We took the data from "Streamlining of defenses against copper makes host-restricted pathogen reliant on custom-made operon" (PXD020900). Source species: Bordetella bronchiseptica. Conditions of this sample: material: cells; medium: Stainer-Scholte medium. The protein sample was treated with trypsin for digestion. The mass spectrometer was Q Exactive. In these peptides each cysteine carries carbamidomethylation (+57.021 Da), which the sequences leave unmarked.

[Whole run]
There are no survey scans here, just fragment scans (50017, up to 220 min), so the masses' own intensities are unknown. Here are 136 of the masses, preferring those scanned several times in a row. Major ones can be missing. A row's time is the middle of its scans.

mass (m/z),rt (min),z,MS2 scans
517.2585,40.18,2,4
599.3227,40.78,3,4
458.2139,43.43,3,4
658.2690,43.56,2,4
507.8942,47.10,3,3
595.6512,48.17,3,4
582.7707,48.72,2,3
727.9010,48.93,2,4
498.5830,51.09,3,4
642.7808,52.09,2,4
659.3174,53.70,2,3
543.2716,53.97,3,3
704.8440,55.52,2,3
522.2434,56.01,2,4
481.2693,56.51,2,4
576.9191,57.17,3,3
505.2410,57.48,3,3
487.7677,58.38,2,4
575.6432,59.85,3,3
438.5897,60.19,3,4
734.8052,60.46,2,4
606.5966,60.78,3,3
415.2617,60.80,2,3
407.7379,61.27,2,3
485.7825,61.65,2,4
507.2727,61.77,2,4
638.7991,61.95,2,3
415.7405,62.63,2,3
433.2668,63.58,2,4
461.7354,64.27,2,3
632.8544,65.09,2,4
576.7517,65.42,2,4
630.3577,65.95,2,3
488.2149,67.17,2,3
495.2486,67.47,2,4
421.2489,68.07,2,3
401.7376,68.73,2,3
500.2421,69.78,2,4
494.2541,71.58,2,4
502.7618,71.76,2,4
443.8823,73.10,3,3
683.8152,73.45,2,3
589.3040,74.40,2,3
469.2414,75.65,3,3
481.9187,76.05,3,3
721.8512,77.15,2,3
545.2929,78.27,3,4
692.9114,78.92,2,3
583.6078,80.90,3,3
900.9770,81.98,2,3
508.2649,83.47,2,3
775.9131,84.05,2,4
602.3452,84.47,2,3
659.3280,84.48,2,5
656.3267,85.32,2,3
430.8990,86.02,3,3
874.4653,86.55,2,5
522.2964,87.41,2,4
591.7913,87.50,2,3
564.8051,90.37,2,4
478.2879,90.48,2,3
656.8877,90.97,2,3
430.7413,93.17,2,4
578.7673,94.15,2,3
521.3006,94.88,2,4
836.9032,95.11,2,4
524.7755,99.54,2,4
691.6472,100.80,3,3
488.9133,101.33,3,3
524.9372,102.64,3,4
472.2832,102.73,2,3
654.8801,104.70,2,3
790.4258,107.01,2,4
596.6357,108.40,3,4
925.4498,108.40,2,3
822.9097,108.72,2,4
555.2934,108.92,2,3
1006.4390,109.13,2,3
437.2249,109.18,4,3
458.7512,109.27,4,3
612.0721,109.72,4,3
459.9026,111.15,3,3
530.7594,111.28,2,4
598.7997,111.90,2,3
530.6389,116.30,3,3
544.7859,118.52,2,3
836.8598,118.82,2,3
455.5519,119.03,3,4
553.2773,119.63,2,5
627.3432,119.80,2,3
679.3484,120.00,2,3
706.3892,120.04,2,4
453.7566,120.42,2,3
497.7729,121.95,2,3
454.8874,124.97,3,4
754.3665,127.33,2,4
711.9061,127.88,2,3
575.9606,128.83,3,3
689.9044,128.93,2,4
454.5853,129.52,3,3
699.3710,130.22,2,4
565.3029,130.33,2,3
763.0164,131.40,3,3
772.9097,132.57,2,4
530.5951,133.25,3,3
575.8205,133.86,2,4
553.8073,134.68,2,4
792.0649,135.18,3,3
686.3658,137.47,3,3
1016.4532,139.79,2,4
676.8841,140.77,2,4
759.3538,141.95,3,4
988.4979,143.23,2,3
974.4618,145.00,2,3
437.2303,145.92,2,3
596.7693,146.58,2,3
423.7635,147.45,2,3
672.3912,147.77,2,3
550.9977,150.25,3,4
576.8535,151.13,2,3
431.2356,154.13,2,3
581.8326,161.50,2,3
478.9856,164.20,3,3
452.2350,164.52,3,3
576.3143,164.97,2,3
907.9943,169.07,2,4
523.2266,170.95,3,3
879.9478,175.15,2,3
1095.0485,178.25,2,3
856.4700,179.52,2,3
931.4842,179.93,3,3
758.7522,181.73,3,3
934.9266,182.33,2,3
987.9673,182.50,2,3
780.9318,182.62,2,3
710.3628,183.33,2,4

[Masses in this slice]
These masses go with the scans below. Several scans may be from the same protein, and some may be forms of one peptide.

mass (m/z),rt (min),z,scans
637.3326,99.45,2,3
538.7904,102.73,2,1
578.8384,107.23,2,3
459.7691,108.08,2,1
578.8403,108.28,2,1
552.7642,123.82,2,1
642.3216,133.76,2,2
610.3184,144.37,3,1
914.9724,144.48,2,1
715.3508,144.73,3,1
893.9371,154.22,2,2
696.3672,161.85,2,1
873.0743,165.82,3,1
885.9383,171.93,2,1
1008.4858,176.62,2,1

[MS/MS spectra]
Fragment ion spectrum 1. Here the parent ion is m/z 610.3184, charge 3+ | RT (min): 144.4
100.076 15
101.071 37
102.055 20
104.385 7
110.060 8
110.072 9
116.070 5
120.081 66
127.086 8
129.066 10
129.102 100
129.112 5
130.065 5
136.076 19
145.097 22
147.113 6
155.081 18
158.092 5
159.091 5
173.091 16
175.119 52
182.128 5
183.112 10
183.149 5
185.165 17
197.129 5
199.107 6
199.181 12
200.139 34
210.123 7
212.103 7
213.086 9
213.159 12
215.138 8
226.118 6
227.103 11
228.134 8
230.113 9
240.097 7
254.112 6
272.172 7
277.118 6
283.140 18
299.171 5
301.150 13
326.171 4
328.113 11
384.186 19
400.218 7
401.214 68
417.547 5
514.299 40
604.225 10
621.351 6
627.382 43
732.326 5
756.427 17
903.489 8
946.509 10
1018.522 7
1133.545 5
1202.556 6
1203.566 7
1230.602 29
Peptide call: ATQVAKPDDFEILPER
Confidence: secure, 99%
Lower-ranked matches: n/a
From: General L-amino acid-binding periplasmic protein AapJ (aapJ_1, A0ABR4R8J9)
Fragment ions:
m/z 175.119: y1 +R
m/z 401.214: y3 +PE
m/z 514.299: y4 +L
m/z 627.382: y5 +I
m/z 756.427: y6 +E
m/z 903.489: y7 +F
m/z 1018.522: y8 +D
m/z 1133.545: y9 +D
m/z 1230.602: y10 +P
m/z 173.091: b2 +AT
m/z 301.150: b3 +Q
m/z 400.218: b4 +V
m/z 1202.556: b11
m/z 158.092: y1-NH3
m/z 384.186: y3-NH3
m/z 155.081: b2-H2O
m/z 283.140: b3-H2O
m/z 145.097: a2
m/z 199.107: internal PE-CO
m/z 200.139: internal AK
m/z 212.103: internal TQ-H2O
m/z 213.086: internal PD
m/z 227.103: internal PE
m/z 228.134: internal QV
m/z 230.113: internal TQ
m/z 277.118: internal FE
m/z 299.171: internal QVA
m/z 328.113: internal PDD
m/z 604.225: internal PDDFE
m/z 101.071: immonium Q
m/z 102.055: immonium E
m/z 120.081: immonium F
m/z 129.112: immonium R
m/z 1203.566: b11 isotope

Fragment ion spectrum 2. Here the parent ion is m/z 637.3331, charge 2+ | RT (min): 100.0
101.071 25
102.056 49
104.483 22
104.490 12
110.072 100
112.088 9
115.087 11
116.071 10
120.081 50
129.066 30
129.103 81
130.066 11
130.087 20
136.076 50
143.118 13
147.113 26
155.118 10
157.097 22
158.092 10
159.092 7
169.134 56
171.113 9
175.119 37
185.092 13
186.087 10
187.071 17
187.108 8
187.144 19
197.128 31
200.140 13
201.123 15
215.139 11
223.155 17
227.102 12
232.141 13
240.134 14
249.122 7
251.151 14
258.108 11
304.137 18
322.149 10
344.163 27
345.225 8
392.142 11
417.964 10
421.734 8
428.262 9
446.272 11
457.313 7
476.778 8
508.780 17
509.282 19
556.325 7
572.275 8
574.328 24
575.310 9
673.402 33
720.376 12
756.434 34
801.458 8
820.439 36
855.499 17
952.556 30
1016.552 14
Peptide call: AGEPVM[+15.9949]VQTLGR
Confidence: secure, 99%
Lower-ranked matches: n/a
From: Chorismate synthase (aroC, Q7WKJ5)
Fragment ions:
m/z 175.119: y1 +R
m/z 232.141: y2 +G
m/z 345.225: y3 +L
m/z 446.272: y4 +T
m/z 574.328: y5 +Q
m/z 673.402: y6 +V
m/z 820.439: y7 +M[+15.9949]
m/z 1016.552: y9 +PV
m/z 508.780: y9^2
m/z 129.066: b2 +AG
m/z 258.108: b3 +E
m/z 158.092: y1-NH3
m/z 428.262: y4-H2O
m/z 556.325: y5-H2O
m/z 756.434: y7-CH4SO
m/z 855.499: y8-CH4SO
m/z 952.556: y9-CH4SO
m/z 101.071: a2
m/z 344.163: internal PVM[+15.9949]
m/z 102.056: immonium E
m/z 112.088: immonium R-NH3
m/z 509.282: y9^2 isotope

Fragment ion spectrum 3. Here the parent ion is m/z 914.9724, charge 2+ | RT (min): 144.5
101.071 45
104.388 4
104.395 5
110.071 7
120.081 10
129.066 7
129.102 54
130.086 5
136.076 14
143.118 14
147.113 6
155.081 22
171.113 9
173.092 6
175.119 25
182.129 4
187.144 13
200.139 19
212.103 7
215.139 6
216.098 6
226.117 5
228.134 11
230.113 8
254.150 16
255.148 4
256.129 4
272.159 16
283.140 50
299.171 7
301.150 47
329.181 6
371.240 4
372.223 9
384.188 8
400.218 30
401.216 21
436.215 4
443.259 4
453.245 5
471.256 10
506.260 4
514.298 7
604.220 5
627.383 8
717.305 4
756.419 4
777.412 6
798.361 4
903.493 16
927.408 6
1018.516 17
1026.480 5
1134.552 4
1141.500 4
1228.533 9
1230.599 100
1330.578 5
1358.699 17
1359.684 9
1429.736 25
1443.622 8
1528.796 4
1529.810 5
Same neutral mass as scan 1, at another charge and at about the same time. Shared peaks include that scan's y1, y3, y4, y5, y6, y7, y8 and y10.
Peptide call: ATQVAKPDDFEILPER
Confidence: secure, 99%
Lower-ranked matches: n/a
From: General L-amino acid-binding periplasmic protein AapJ (aapJ_1, A0ABR4R8J9)
Fragment ions:
m/z 175.119: y1 +R
m/z 401.216: y3 +PE
m/z 514.298: y4 +L
m/z 627.383: y5 +I
m/z 756.419: y6 +E
m/z 903.493: y7 +F
m/z 1018.516: y8 +D
m/z 1230.599: y10 +PD
m/z 1358.699: y11 +K
m/z 1429.736: y12 +A
m/z 1528.796: y13 +V
m/z 173.092: b2 +AT
m/z 301.150: b3 +Q
m/z 400.218: b4 +V
m/z 471.256: b5 +A
m/z 384.188: y3-NH3
m/z 155.081: b2-H2O
m/z 283.140: b3-H2O
m/z 453.245: b5-H2O
m/z 372.223: a4
m/z 443.259: a5
m/z 143.118: internal VA-CO
m/z 171.113: internal VA
m/z 200.139: internal AK
m/z 212.103: internal TQ-H2O
m/z 228.134: internal QV
m/z 230.113: internal TQ
m/z 299.171: internal QVA
m/z 329.181: internal TQV
m/z 604.220: internal PDDFE
m/z 717.305: internal PDDFEI
m/z 101.071: immonium Q
m/z 120.081: immonium F
m/z 1529.810: y13 isotope

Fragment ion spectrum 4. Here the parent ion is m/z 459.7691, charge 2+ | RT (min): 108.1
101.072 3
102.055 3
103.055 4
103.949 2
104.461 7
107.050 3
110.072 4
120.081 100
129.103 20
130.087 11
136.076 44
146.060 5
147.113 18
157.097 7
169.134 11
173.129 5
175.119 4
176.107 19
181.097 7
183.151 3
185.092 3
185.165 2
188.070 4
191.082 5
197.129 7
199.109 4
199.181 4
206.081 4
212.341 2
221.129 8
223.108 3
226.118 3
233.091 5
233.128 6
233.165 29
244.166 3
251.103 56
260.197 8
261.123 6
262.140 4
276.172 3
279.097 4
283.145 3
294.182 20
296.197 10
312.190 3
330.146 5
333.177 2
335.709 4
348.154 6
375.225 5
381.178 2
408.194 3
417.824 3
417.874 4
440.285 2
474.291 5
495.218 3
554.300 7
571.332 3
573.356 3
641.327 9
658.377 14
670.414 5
Peptide call: FTPVVIDK
Confidence: secure, 99%
Lower-ranked matches: n/a
From: General L-amino acid-binding periplasmic protein AapJ (aapJ_1, A0ABR4R8J9)
Fragment ions:
m/z 147.113: y1 +K
m/z 262.140: y2 +D
m/z 375.225: y3 +I
m/z 474.291: y4 +V
m/z 573.356: y5 +V
m/z 670.414: y6 +P
m/z 335.709: y6^2
m/z 129.103: y1-H2O
m/z 130.087: y1-NH3
m/z 221.129: a2
m/z 296.197: internal PVV
m/z 120.081: immonium F

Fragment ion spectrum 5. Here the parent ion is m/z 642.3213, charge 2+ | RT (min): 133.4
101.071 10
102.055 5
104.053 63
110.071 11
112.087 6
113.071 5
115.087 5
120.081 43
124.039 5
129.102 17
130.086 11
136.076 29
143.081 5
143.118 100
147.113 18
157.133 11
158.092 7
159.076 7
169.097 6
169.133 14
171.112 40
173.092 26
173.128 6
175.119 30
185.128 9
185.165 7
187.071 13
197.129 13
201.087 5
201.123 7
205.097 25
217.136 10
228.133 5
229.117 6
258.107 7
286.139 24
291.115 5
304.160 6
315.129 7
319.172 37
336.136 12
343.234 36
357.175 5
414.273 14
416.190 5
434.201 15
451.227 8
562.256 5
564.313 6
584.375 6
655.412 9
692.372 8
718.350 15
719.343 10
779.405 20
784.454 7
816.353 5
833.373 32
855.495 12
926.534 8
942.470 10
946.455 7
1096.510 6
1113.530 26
Peptide call: AVGNYSQIFER
Confidence: secure, 99%
Lower-ranked matches: n/a
From: General L-amino acid-binding periplasmic protein AapJ (aapJ_1, A0ABR4R8J9)
Fragment ions:
m/z 175.119: y1 +R
m/z 304.160: y2 +E
m/z 451.227: y3 +F
m/z 564.313: y4 +I
m/z 692.372: y5 +Q
m/z 779.405: y6 +S
m/z 942.470: y7 +Y
m/z 1113.530: y9 +GN
m/z 171.112: b2 +AV
m/z 228.133: b3 +G
m/z 158.092: y1-NH3
m/z 434.201: y3-NH3
m/z 1096.510: y9-NH3
m/z 143.118: a2
m/z 101.071: immonium Q
m/z 102.055: immonium E
m/z 112.087: immonium R-NH3
m/z 120.081: immonium F
m/z 136.076: immonium Y
Looks chimeric with: GIDAAAEAGLAPVK (2+), giving y1 147.113, b3 286.139, y3 343.234, b4 357.175, y4 414.273, y6 584.375, y7 655.412, y8 784.454, y9 855.495, y10 926.534

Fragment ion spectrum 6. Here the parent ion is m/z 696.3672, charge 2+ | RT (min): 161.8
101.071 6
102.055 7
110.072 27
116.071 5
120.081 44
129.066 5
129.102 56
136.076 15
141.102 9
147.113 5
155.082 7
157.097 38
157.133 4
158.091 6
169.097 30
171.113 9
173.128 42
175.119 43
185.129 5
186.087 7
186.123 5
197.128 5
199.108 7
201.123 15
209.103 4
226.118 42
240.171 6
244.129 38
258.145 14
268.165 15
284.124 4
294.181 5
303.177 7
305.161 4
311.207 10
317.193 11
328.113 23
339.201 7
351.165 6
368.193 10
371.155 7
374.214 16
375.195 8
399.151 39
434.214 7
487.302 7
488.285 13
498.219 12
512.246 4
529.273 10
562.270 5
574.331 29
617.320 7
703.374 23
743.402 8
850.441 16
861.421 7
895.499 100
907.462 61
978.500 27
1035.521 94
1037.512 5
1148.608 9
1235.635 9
Peptide call: GVSLGAGFESIAQR
Confidence: secure, 99%
Lower-ranked matches: n/a
From: Chorismate synthase (aroC, Q7WKJ5)
Fragment ions:
m/z 175.119: y1 +R
m/z 303.177: y2 +Q
m/z 374.214: y3 +A
m/z 487.302: y4 +I
m/z 574.331: y5 +S
m/z 703.374: y6 +E
m/z 850.441: y7 +F
m/z 907.462: y8 +G
m/z 978.500: y9 +A
m/z 1035.521: y10 +G
m/z 1148.608: y11 +L
m/z 1235.635: y12 +S
m/z 157.097: b2 +GV
m/z 244.129: b3 +S
m/z 158.091: y1-NH3
m/z 226.118: b3-H2O
m/z 339.201: b4-H2O
m/z 129.102: a2
m/z 129.066: internal GA
m/z 157.133: internal IA-CO
m/z 171.113: internal LG
m/z 173.128: internal SL-CO
m/z 185.129: internal IA
m/z 186.087: internal GAG
m/z 201.123: internal SL
m/z 258.145: internal SLG
m/z 101.071: immonium Q
m/z 102.055: immonium E
m/z 120.081: immonium F
Looks chimeric with: DDPAVPGLVPDAAR (2+), giving y3 317.193, b3 328.113, b4 399.151, b5 498.219, y5 529.273, y9 895.499

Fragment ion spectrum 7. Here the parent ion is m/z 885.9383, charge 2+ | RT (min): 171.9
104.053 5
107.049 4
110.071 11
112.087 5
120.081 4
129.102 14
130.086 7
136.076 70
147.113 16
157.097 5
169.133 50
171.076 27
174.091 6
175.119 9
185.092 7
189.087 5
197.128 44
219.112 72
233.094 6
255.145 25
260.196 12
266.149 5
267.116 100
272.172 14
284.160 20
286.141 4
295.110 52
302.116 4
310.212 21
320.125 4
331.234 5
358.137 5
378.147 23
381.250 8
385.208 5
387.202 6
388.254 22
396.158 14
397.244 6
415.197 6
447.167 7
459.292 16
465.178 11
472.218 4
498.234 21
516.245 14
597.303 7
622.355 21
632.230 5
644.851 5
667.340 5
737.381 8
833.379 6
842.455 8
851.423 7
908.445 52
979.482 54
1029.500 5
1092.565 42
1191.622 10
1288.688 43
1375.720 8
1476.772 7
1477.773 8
Peptide call: YMTSPVLAGNDYAGALK
Confidence: secure, 99%
Lower-ranked matches: n/a
From: Thiol:disulfide interchange protein DsbA (dsbA, Q7WDP8)
Fragment ions:
m/z 147.113: y1 +K
m/z 260.196: y2 +L
m/z 331.234: y3 +A
m/z 388.254: y4 +G
m/z 459.292: y5 +A
m/z 622.355: y6 +Y
m/z 737.381: y7 +D
m/z 851.423: y8 +N
m/z 908.445: y9 +G
m/z 979.482: y10 +A
m/z 1092.565: y11 +L
m/z 1288.688: y13 +PV
m/z 644.851: y13^2
m/z 1375.720: y14 +S
m/z 1476.772: y15 +T
m/z 295.110: b2 +YM
m/z 396.158: b3 +T
m/z 129.102: y1-H2O
m/z 130.086: y1-NH3
m/z 378.147: b3-H2O
m/z 465.178: b4-H2O
m/z 267.116: a2
m/z 157.097: internal SP-CO
m/z 169.133: internal PV-CO
m/z 171.076: internal TS-H2O
m/z 185.092: internal SP
m/z 189.087: internal TS
m/z 197.128: internal PV
m/z 233.094: internal MT
m/z 266.149: internal SPV-H2O
m/z 284.160: internal SPV
m/z 286.141: internal TSP
m/z 302.116: internal MTS-H2O
m/z 310.212: internal PVL
m/z 320.125: internal MTS
m/z 358.137: internal AGND
m/z 381.250: internal PVLA
m/z 385.208: internal TSPV
m/z 397.244: internal SPVL
m/z 104.053: immonium M
m/z 136.076: immonium Y
m/z 1477.773: y15 isotope

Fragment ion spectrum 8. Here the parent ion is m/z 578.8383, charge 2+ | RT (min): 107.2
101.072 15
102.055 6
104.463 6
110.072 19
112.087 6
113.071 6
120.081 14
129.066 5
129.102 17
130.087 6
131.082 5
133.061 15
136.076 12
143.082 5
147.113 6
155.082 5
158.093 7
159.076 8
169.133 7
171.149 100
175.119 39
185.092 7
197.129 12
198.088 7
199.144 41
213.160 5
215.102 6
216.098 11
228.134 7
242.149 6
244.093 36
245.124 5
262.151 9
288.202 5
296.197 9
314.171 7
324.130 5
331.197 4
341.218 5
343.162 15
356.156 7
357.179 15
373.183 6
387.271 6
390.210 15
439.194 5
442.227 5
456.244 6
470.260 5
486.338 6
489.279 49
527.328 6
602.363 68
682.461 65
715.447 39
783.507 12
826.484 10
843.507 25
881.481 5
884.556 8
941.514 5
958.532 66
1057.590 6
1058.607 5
Peptide call: VVDQLIVQSR
Confidence: secure, 99%
Lower-ranked matches: n/a
From: Thiol:disulfide interchange protein DsbA (dsbA, Q7WDP8)
Fragment ions:
m/z 175.119: y1 +R
m/z 262.151: y2 +S
m/z 390.210: y3 +Q
m/z 489.279: y4 +V
m/z 602.363: y5 +I
m/z 715.447: y6 +L
m/z 843.507: y7 +Q
m/z 958.532: y8 +D
m/z 199.144: b2 +VV
m/z 314.171: b3 +D
m/z 442.227: b4 +Q
m/z 158.093: y1-NH3
m/z 245.124: y2-NH3
m/z 373.183: y3-NH3
m/z 826.484: y7-NH3
m/z 941.514: y8-NH3
m/z 171.149: a2
m/z 198.088: internal QS-H2O
m/z 213.160: internal IV
m/z 215.102: internal VD
m/z 216.098: internal QS
m/z 228.134: internal VQ
m/z 242.149: internal QL
m/z 244.093: internal DQ
m/z 341.218: internal IVQ
m/z 343.162: internal VDQ
m/z 357.179: internal DQL
m/z 456.244: internal VDQL
m/z 470.260: internal DQLI
m/z 101.072: immonium Q
m/z 112.087: immonium R-NH3
Looks chimeric with: ASNTTPVVVLR (2+), giving b2 159.076, y2 288.202, y3 387.271, y4 486.338, y6 682.461, y7 783.507, y8 884.556

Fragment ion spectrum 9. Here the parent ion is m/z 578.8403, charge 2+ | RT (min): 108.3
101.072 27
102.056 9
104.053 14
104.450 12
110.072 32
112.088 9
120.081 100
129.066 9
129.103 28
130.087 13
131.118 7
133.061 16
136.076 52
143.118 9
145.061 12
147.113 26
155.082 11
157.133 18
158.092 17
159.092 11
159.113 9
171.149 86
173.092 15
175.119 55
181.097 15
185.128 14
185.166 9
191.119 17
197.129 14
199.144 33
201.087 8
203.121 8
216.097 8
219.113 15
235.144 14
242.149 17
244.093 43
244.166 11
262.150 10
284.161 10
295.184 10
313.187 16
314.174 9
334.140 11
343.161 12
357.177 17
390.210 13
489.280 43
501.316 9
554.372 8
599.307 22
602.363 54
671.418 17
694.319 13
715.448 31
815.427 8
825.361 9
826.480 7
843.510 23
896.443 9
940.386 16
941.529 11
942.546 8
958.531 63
Same precursor as scan 8. Recurring here: that scan's y1, y2, y3, y4, y5, y6, y7 and y8.
Peptide call: VVDQLIVQSR
Confidence: secure, 99%
Lower-ranked matches: n/a
From: Thiol:disulfide interchange protein DsbA (dsbA, Q7WDP8)
Fragment ions:
m/z 175.119: y1 +R
m/z 262.150: y2 +S
m/z 390.210: y3 +Q
m/z 489.280: y4 +V
m/z 602.363: y5 +I
m/z 715.448: y6 +L
m/z 843.510: y7 +Q
m/z 958.531: y8 +D
m/z 199.144: b2 +VV
m/z 314.174: b3 +D
m/z 158.092: y1-NH3
m/z 826.480: y7-NH3
m/z 171.149: a2
m/z 343.161: internal VDQ
m/z 357.177: internal DQL
m/z 101.072: immonium Q
m/z 112.088: immonium R-NH3
Looks chimeric with: FADMATDMTR (2+), giving b2 219.113, b3 334.140, y6 694.319, y7 825.361, y8 940.386

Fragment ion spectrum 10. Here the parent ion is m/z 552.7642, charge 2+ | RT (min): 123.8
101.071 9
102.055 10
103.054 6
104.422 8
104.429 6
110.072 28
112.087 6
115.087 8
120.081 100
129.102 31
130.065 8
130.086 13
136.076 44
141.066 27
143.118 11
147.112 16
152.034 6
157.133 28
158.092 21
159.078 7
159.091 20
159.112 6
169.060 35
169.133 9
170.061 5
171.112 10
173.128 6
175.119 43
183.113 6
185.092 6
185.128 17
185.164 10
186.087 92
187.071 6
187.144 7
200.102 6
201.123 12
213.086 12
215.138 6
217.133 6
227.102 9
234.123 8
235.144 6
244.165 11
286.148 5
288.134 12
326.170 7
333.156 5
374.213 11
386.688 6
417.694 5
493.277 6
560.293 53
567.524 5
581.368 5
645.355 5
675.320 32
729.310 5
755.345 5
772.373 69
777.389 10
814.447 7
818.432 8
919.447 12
Peptide call: ANFPDWAQR
Confidence: secure, 99%
Lower-ranked matches: n/a
From: 7-cyano-7-deazaguanine synthase (queC, Q7WQB2)
Fragment ions:
m/z 175.119: y1 +R
m/z 374.213: y3 +AQ
m/z 560.293: y4 +W
m/z 675.320: y5 +D
m/z 772.373: y6 +P
m/z 386.688: y6^2
m/z 919.447: y7 +F
m/z 186.087: b2 +AN
m/z 333.156: b3 +F
m/z 286.148: y2-NH3
m/z 755.345: y6-NH3
m/z 169.060: b2-NH3
m/z 158.092: a2
m/z 185.092: internal PD-CO
m/z 200.102: internal AQ
m/z 213.086: internal PD
m/z 101.071: immonium Q
m/z 112.087: immonium R-NH3
m/z 120.081: immonium F
m/z 159.091: immonium W

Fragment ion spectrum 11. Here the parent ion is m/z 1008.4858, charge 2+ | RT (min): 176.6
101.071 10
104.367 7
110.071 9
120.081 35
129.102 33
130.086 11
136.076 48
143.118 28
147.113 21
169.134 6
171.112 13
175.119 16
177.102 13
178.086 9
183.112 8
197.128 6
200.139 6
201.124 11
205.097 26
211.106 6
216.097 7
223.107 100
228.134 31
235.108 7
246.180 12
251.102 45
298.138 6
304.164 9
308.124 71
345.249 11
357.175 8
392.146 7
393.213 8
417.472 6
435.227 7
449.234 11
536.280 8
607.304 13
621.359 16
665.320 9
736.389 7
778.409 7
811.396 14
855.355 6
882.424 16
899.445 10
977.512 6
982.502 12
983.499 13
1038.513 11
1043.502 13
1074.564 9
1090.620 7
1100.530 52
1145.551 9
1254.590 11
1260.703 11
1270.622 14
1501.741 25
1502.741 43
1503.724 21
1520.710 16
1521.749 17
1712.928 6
Peptide call: GFVQCGLTDGVAGFSATNSK
Confidence: probable, 90%
Lower-ranked matches: n/a
From: General L-amino acid-binding periplasmic protein AapJ (aapJ_1, A0ABR4R8J9)
Fragment ions:
m/z 147.113: y1 +K
m/z 449.234: y4 +TNS
m/z 607.304: y6 +SA
m/z 811.396: y8 +GF
m/z 882.424: y9 +A
m/z 1038.513: y11 +GV
m/z 1254.590: y13 +TD
m/z 205.097: b2 +GF
m/z 304.164: b3 +V
m/z 129.102: y1-H2O
m/z 130.086: y1-NH3
m/z 177.102: a2
m/z 101.071: immonium Q
m/z 120.081: immonium F

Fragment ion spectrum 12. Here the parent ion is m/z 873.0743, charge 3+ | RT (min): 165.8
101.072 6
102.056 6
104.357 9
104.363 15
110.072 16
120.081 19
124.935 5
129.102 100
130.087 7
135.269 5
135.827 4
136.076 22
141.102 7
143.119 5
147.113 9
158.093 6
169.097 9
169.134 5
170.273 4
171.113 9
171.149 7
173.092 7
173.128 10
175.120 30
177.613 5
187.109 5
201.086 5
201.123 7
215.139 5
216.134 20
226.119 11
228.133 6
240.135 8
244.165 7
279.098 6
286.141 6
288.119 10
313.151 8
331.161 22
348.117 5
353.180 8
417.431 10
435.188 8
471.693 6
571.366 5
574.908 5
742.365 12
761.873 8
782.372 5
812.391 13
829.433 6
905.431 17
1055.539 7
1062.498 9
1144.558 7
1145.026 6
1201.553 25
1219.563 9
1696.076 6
Peptide call: SKDYSNIADTFRPGHADFAYWR
Confidence: probable, 90%
Lower-ranked matches: n/a
From: Chorismate synthase (aroC, Q7WKJ5)
Fragment ions:
m/z 175.120: y1 +R
m/z 742.365: y5
m/z 1219.563: y10
m/z 761.873: y12^2 +FR
m/z 812.391: y13^2 +T
m/z 905.431: y15^2 +AD
m/z 1062.498: y18^2 +SNI
m/z 1201.553: y20^2 +DY
m/z 216.134: b2 +SK
m/z 331.161: b3 +D
m/z 158.093: y1-NH3
m/z 313.151: b3-H2O
m/z 288.119: internal ADT
m/z 435.188: internal ADTF
m/z 110.072: immonium H
m/z 120.081: immonium F
m/z 136.076: immonium Y

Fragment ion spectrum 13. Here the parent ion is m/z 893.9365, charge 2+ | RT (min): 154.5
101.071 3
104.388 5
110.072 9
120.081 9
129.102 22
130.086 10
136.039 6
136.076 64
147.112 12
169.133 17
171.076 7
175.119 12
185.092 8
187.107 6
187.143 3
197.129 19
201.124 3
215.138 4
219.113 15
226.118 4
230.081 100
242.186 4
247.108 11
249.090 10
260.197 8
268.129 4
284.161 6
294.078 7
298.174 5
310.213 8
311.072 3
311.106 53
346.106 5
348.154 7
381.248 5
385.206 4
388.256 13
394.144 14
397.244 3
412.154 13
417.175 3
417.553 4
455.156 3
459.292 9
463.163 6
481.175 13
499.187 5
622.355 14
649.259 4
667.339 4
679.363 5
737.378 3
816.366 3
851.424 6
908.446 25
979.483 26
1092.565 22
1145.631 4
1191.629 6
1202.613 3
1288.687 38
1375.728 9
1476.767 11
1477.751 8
Against scan 7, the neutral mass is about 16.00 Da heavier. Recurring here: that scan's y7, y8, y9, y10, y11, y13, y14 and y15. Shifted by that mass: that scan's b2 to 311.106, b3 to 412.154.
Peptide call: YM[+15.9949]TSPVLAGNDYAGALK
Confidence: secure, 99%
Lower-ranked matches: n/a
From: Thiol:disulfide interchange protein DsbA (dsbA, Q7WDP8)
Fragment ions:
m/z 147.112: y1 +K
m/z 260.197: y2 +L
m/z 388.256: y4 +GA
m/z 459.292: y5 +A
m/z 622.355: y6 +Y
m/z 737.378: y7 +D
m/z 851.424: y8 +N
m/z 908.446: y9 +G
m/z 979.483: y10 +A
m/z 1092.565: y11 +L
m/z 1191.629: y12 +V
m/z 1288.687: y13 +P
m/z 1375.728: y14 +S
m/z 1476.767: y15 +T
m/z 311.106: b2 +YM[+15.9949]
m/z 412.154: b3 +T
m/z 499.187: b4 +S
m/z 129.102: y1-H2O
m/z 130.086: y1-NH3
m/z 242.186: y2-H2O
m/z 679.363: y14-H2O^2
m/z 247.108: b2-CH4SO
m/z 348.154: b3-CH4SO
m/z 394.144: b3-H2O
m/z 481.175: b4-H2O
m/z 169.133: internal PV-CO
m/z 185.092: internal SP
m/z 197.129: internal PV
m/z 249.090: internal M[+15.9949]T
m/z 284.161: internal SPV
m/z 310.213: internal PVL
m/z 381.248: internal PVLA
m/z 385.206: internal TSPV
m/z 397.244: internal SPVL
m/z 136.076: immonium Y

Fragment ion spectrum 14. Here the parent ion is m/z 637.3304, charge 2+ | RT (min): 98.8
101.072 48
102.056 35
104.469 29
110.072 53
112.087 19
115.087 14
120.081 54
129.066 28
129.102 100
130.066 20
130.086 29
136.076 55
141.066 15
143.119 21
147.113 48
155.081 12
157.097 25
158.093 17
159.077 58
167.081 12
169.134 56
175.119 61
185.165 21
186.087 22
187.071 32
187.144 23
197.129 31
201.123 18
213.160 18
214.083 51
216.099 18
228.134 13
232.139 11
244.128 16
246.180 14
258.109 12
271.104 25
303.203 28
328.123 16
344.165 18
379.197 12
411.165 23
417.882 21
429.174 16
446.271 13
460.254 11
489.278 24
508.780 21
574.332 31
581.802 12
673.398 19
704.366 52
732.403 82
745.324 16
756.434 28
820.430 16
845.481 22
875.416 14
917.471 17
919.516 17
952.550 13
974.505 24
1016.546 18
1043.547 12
The same precursor as scan 2. Recurring here: that scan's y1, y2, y4, y5, y6, y7, y9 and y9^2.
Peptide call: AGEPVM[+15.9949]VQTLGR
Confidence: secure, 99%
Lower-ranked matches: n/a
From: Chorismate synthase (aroC, Q7WKJ5)
Fragment ions:
m/z 175.119: y1 +R
m/z 232.139: y2 +G
m/z 446.271: y4 +TL
m/z 574.332: y5 +Q
m/z 673.398: y6 +V
m/z 820.430: y7 +M[+15.9949]
m/z 919.516: y8 +V
m/z 460.254: y8^2
m/z 1016.546: y9 +P
m/z 508.780: y9^2
m/z 129.066: b2 +AG
m/z 258.109: b3 +E
m/z 158.093: y1-NH3
m/z 756.434: y7-CH4SO
m/z 952.550: y9-CH4SO
m/z 101.072: a2
m/z 102.056: immonium E
m/z 112.087: immonium R-NH3

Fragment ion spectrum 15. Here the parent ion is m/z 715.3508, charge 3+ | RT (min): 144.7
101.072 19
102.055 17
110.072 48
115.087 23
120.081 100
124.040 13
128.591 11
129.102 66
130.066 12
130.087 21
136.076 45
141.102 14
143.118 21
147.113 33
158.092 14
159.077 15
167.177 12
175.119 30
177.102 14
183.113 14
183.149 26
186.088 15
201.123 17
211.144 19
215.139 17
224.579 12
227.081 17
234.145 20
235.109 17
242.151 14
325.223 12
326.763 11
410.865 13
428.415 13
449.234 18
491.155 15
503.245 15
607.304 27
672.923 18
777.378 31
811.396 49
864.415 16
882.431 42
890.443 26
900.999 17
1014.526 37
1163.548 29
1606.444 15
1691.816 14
Against scan 11, this peptide measures about 128.07 Da heavier. The peaks in common include scan 11's y1, y4, y6, y8 and y9.
Peptide call: KGFVQCGLTDGVAGFSATNSK
Confidence: probable, 90%
Lower-ranked matches: n/a
From: General L-amino acid-binding periplasmic protein AapJ (aapJ_1, A0ABR4R8J9)
Fragment ions:
m/z 147.113: y1 +K
m/z 234.145: y2 +S
m/z 449.234: y4 +TN
m/z 607.304: y6 +SA
m/z 811.396: y8 +GF
m/z 882.431: y9 +A
m/z 777.378: b7
m/z 890.443: b8 +L
m/z 1163.548: b11 +TDG
m/z 129.102: y1-H2O
m/z 130.087: y1-NH3
m/z 503.245: y5-NH3
m/z 864.415: y9-H2O
m/z 158.092: b3-H2O^2
m/z 101.072: immonium Q
m/z 120.081: immonium F

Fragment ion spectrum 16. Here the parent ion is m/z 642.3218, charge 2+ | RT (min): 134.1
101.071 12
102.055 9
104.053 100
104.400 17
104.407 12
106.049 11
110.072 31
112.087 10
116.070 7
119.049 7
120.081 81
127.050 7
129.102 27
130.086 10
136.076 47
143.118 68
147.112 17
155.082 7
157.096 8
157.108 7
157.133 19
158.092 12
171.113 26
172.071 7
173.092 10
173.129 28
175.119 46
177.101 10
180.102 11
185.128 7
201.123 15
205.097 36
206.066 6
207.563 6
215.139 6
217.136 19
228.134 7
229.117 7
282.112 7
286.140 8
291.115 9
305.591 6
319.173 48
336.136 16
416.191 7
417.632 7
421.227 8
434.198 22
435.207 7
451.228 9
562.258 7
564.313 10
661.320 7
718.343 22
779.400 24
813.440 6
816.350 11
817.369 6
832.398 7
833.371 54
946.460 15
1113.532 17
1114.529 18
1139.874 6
Same precursor as scan 5. The peaks in common include scan 5's b2, b3, y1, y3, y4, y6 and y9.
Peptide call: AVGNYSQIFER
Confidence: secure, 99%
Lower-ranked matches: n/a
From: General L-amino acid-binding periplasmic protein AapJ (aapJ_1, A0ABR4R8J9)
Fragment ions:
m/z 175.119: y1 +R
m/z 451.228: y3 +FE
m/z 564.313: y4 +I
m/z 779.400: y6 +SQ
m/z 1113.532: y9 +GNY
m/z 171.113: b2 +AV
m/z 228.134: b3 +G
m/z 157.108: y1-H2O
m/z 158.092: y1-NH3
m/z 434.198: y3-NH3
m/z 143.118: a2
m/z 101.071: immonium Q
m/z 102.055: immonium E
m/z 112.087: immonium R-NH3
m/z 120.081: immonium F
m/z 136.076: immonium Y
m/z 1114.529: y9 isotope

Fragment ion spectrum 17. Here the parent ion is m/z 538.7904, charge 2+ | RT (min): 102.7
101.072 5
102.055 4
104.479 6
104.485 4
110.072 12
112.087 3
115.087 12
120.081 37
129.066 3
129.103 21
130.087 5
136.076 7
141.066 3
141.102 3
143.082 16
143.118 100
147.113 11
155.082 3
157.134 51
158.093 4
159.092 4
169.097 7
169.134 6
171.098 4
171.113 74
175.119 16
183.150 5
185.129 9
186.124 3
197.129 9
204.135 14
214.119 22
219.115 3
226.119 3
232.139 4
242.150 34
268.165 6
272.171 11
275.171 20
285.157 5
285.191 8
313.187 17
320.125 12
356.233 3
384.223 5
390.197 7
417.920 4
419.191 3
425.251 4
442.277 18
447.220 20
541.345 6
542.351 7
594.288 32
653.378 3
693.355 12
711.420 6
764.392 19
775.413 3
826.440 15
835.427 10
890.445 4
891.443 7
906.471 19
Peptide call: AVAAAVFGDAGK
Confidence: secure, 99%
Lower-ranked matches: n/a
From: General L-amino acid-binding periplasmic protein AapJ (aapJ_1, A0ABR4R8J9)
Fragment ions:
m/z 147.113: y1 +K
m/z 204.135: y2 +G
m/z 275.171: y3 +A
m/z 390.197: y4 +D
m/z 447.220: y5 +G
m/z 594.288: y6 +F
m/z 693.355: y7 +V
m/z 764.392: y8 +A
m/z 835.427: y9 +A
m/z 906.471: y10 +A
m/z 171.113: b2 +AV
m/z 242.150: b3 +A
m/z 313.187: b4 +A
m/z 384.223: b5 +A
m/z 129.103: y1-H2O
m/z 130.087: y1-NH3
m/z 186.124: y2-H2O
m/z 143.118: a2
m/z 285.191: a4
m/z 101.072: internal AG-CO
m/z 115.087: internal AA-CO
m/z 129.066: internal AG
m/z 143.082: internal AA
m/z 214.119: internal AAA
m/z 320.125: internal FGD
m/z 419.191: internal VFGD
m/z 120.081: immonium F

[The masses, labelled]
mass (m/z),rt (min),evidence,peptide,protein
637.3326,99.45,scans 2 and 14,AGEPVM[+15.9949]VQTLGR,aroC
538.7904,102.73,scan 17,AVAAAVFGDAGK,General L-amino acid-binding periplasmic protein AapJ (A0ABR4R8J9)
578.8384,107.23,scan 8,VVDQLIVQSR,dsbA
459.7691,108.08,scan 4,FTPVVIDK,General L-amino acid-binding periplasmic protein AapJ (A0ABR4R8J9)
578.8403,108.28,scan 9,VVDQLIVQSR,dsbA
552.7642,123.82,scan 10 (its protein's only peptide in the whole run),ANFPDWAQR,queC (rests on one peptide)
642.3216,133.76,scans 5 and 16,AVGNYSQIFER,General L-amino acid-binding periplasmic protein AapJ (A0ABR4R8J9)
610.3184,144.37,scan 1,ATQVAKPDDFEILPER,General L-amino acid-binding periplasmic protein AapJ (A0ABR4R8J9)
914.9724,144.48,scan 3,ATQVAKPDDFEILPER,General L-amino acid-binding periplasmic protein AapJ (A0ABR4R8J9)
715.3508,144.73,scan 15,KGFVQCGLTDGVAGFSATNSK,General L-amino acid-binding periplasmic protein AapJ (A0ABR4R8J9)
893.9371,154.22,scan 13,YM[+15.9949]TSPVLAGNDYAGALK,dsbA
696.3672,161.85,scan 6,GVSLGAGFESIAQR,aroC
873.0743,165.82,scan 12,SKDYSNIADTFRPGHADFAYWR,aroC
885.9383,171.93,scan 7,YMTSPVLAGNDYAGALK,dsbA
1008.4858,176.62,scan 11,GFVQCGLTDGVAGFSATNSK,General L-amino acid-binding periplasmic protein AapJ (A0ABR4R8J9)

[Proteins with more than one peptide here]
- Scans 1, 3, 4, 5, 11, 15, 16 and 17: 6 peptides of General L-amino acid-binding periplasmic protein AapJ (aapJ_1, A0ABR4R8J9). These scans cover residues 37-57, 70-81, 175-182, 210-225 and 304-314 of its 344 residues.
- Scans 2, 6, 12 and 14: 3 peptides of Chorismate synthase (aroC, Q7WKJ5). These scans cover residues 92-113, 242-255 and 308-319 of its 353 residues.
- Scans 7, 8, 9 and 13: 2 peptides of Thiol:disulfide interchange protein DsbA (dsbA, Q7WDP8). These scans cover residues 182-208 of its 209 residues.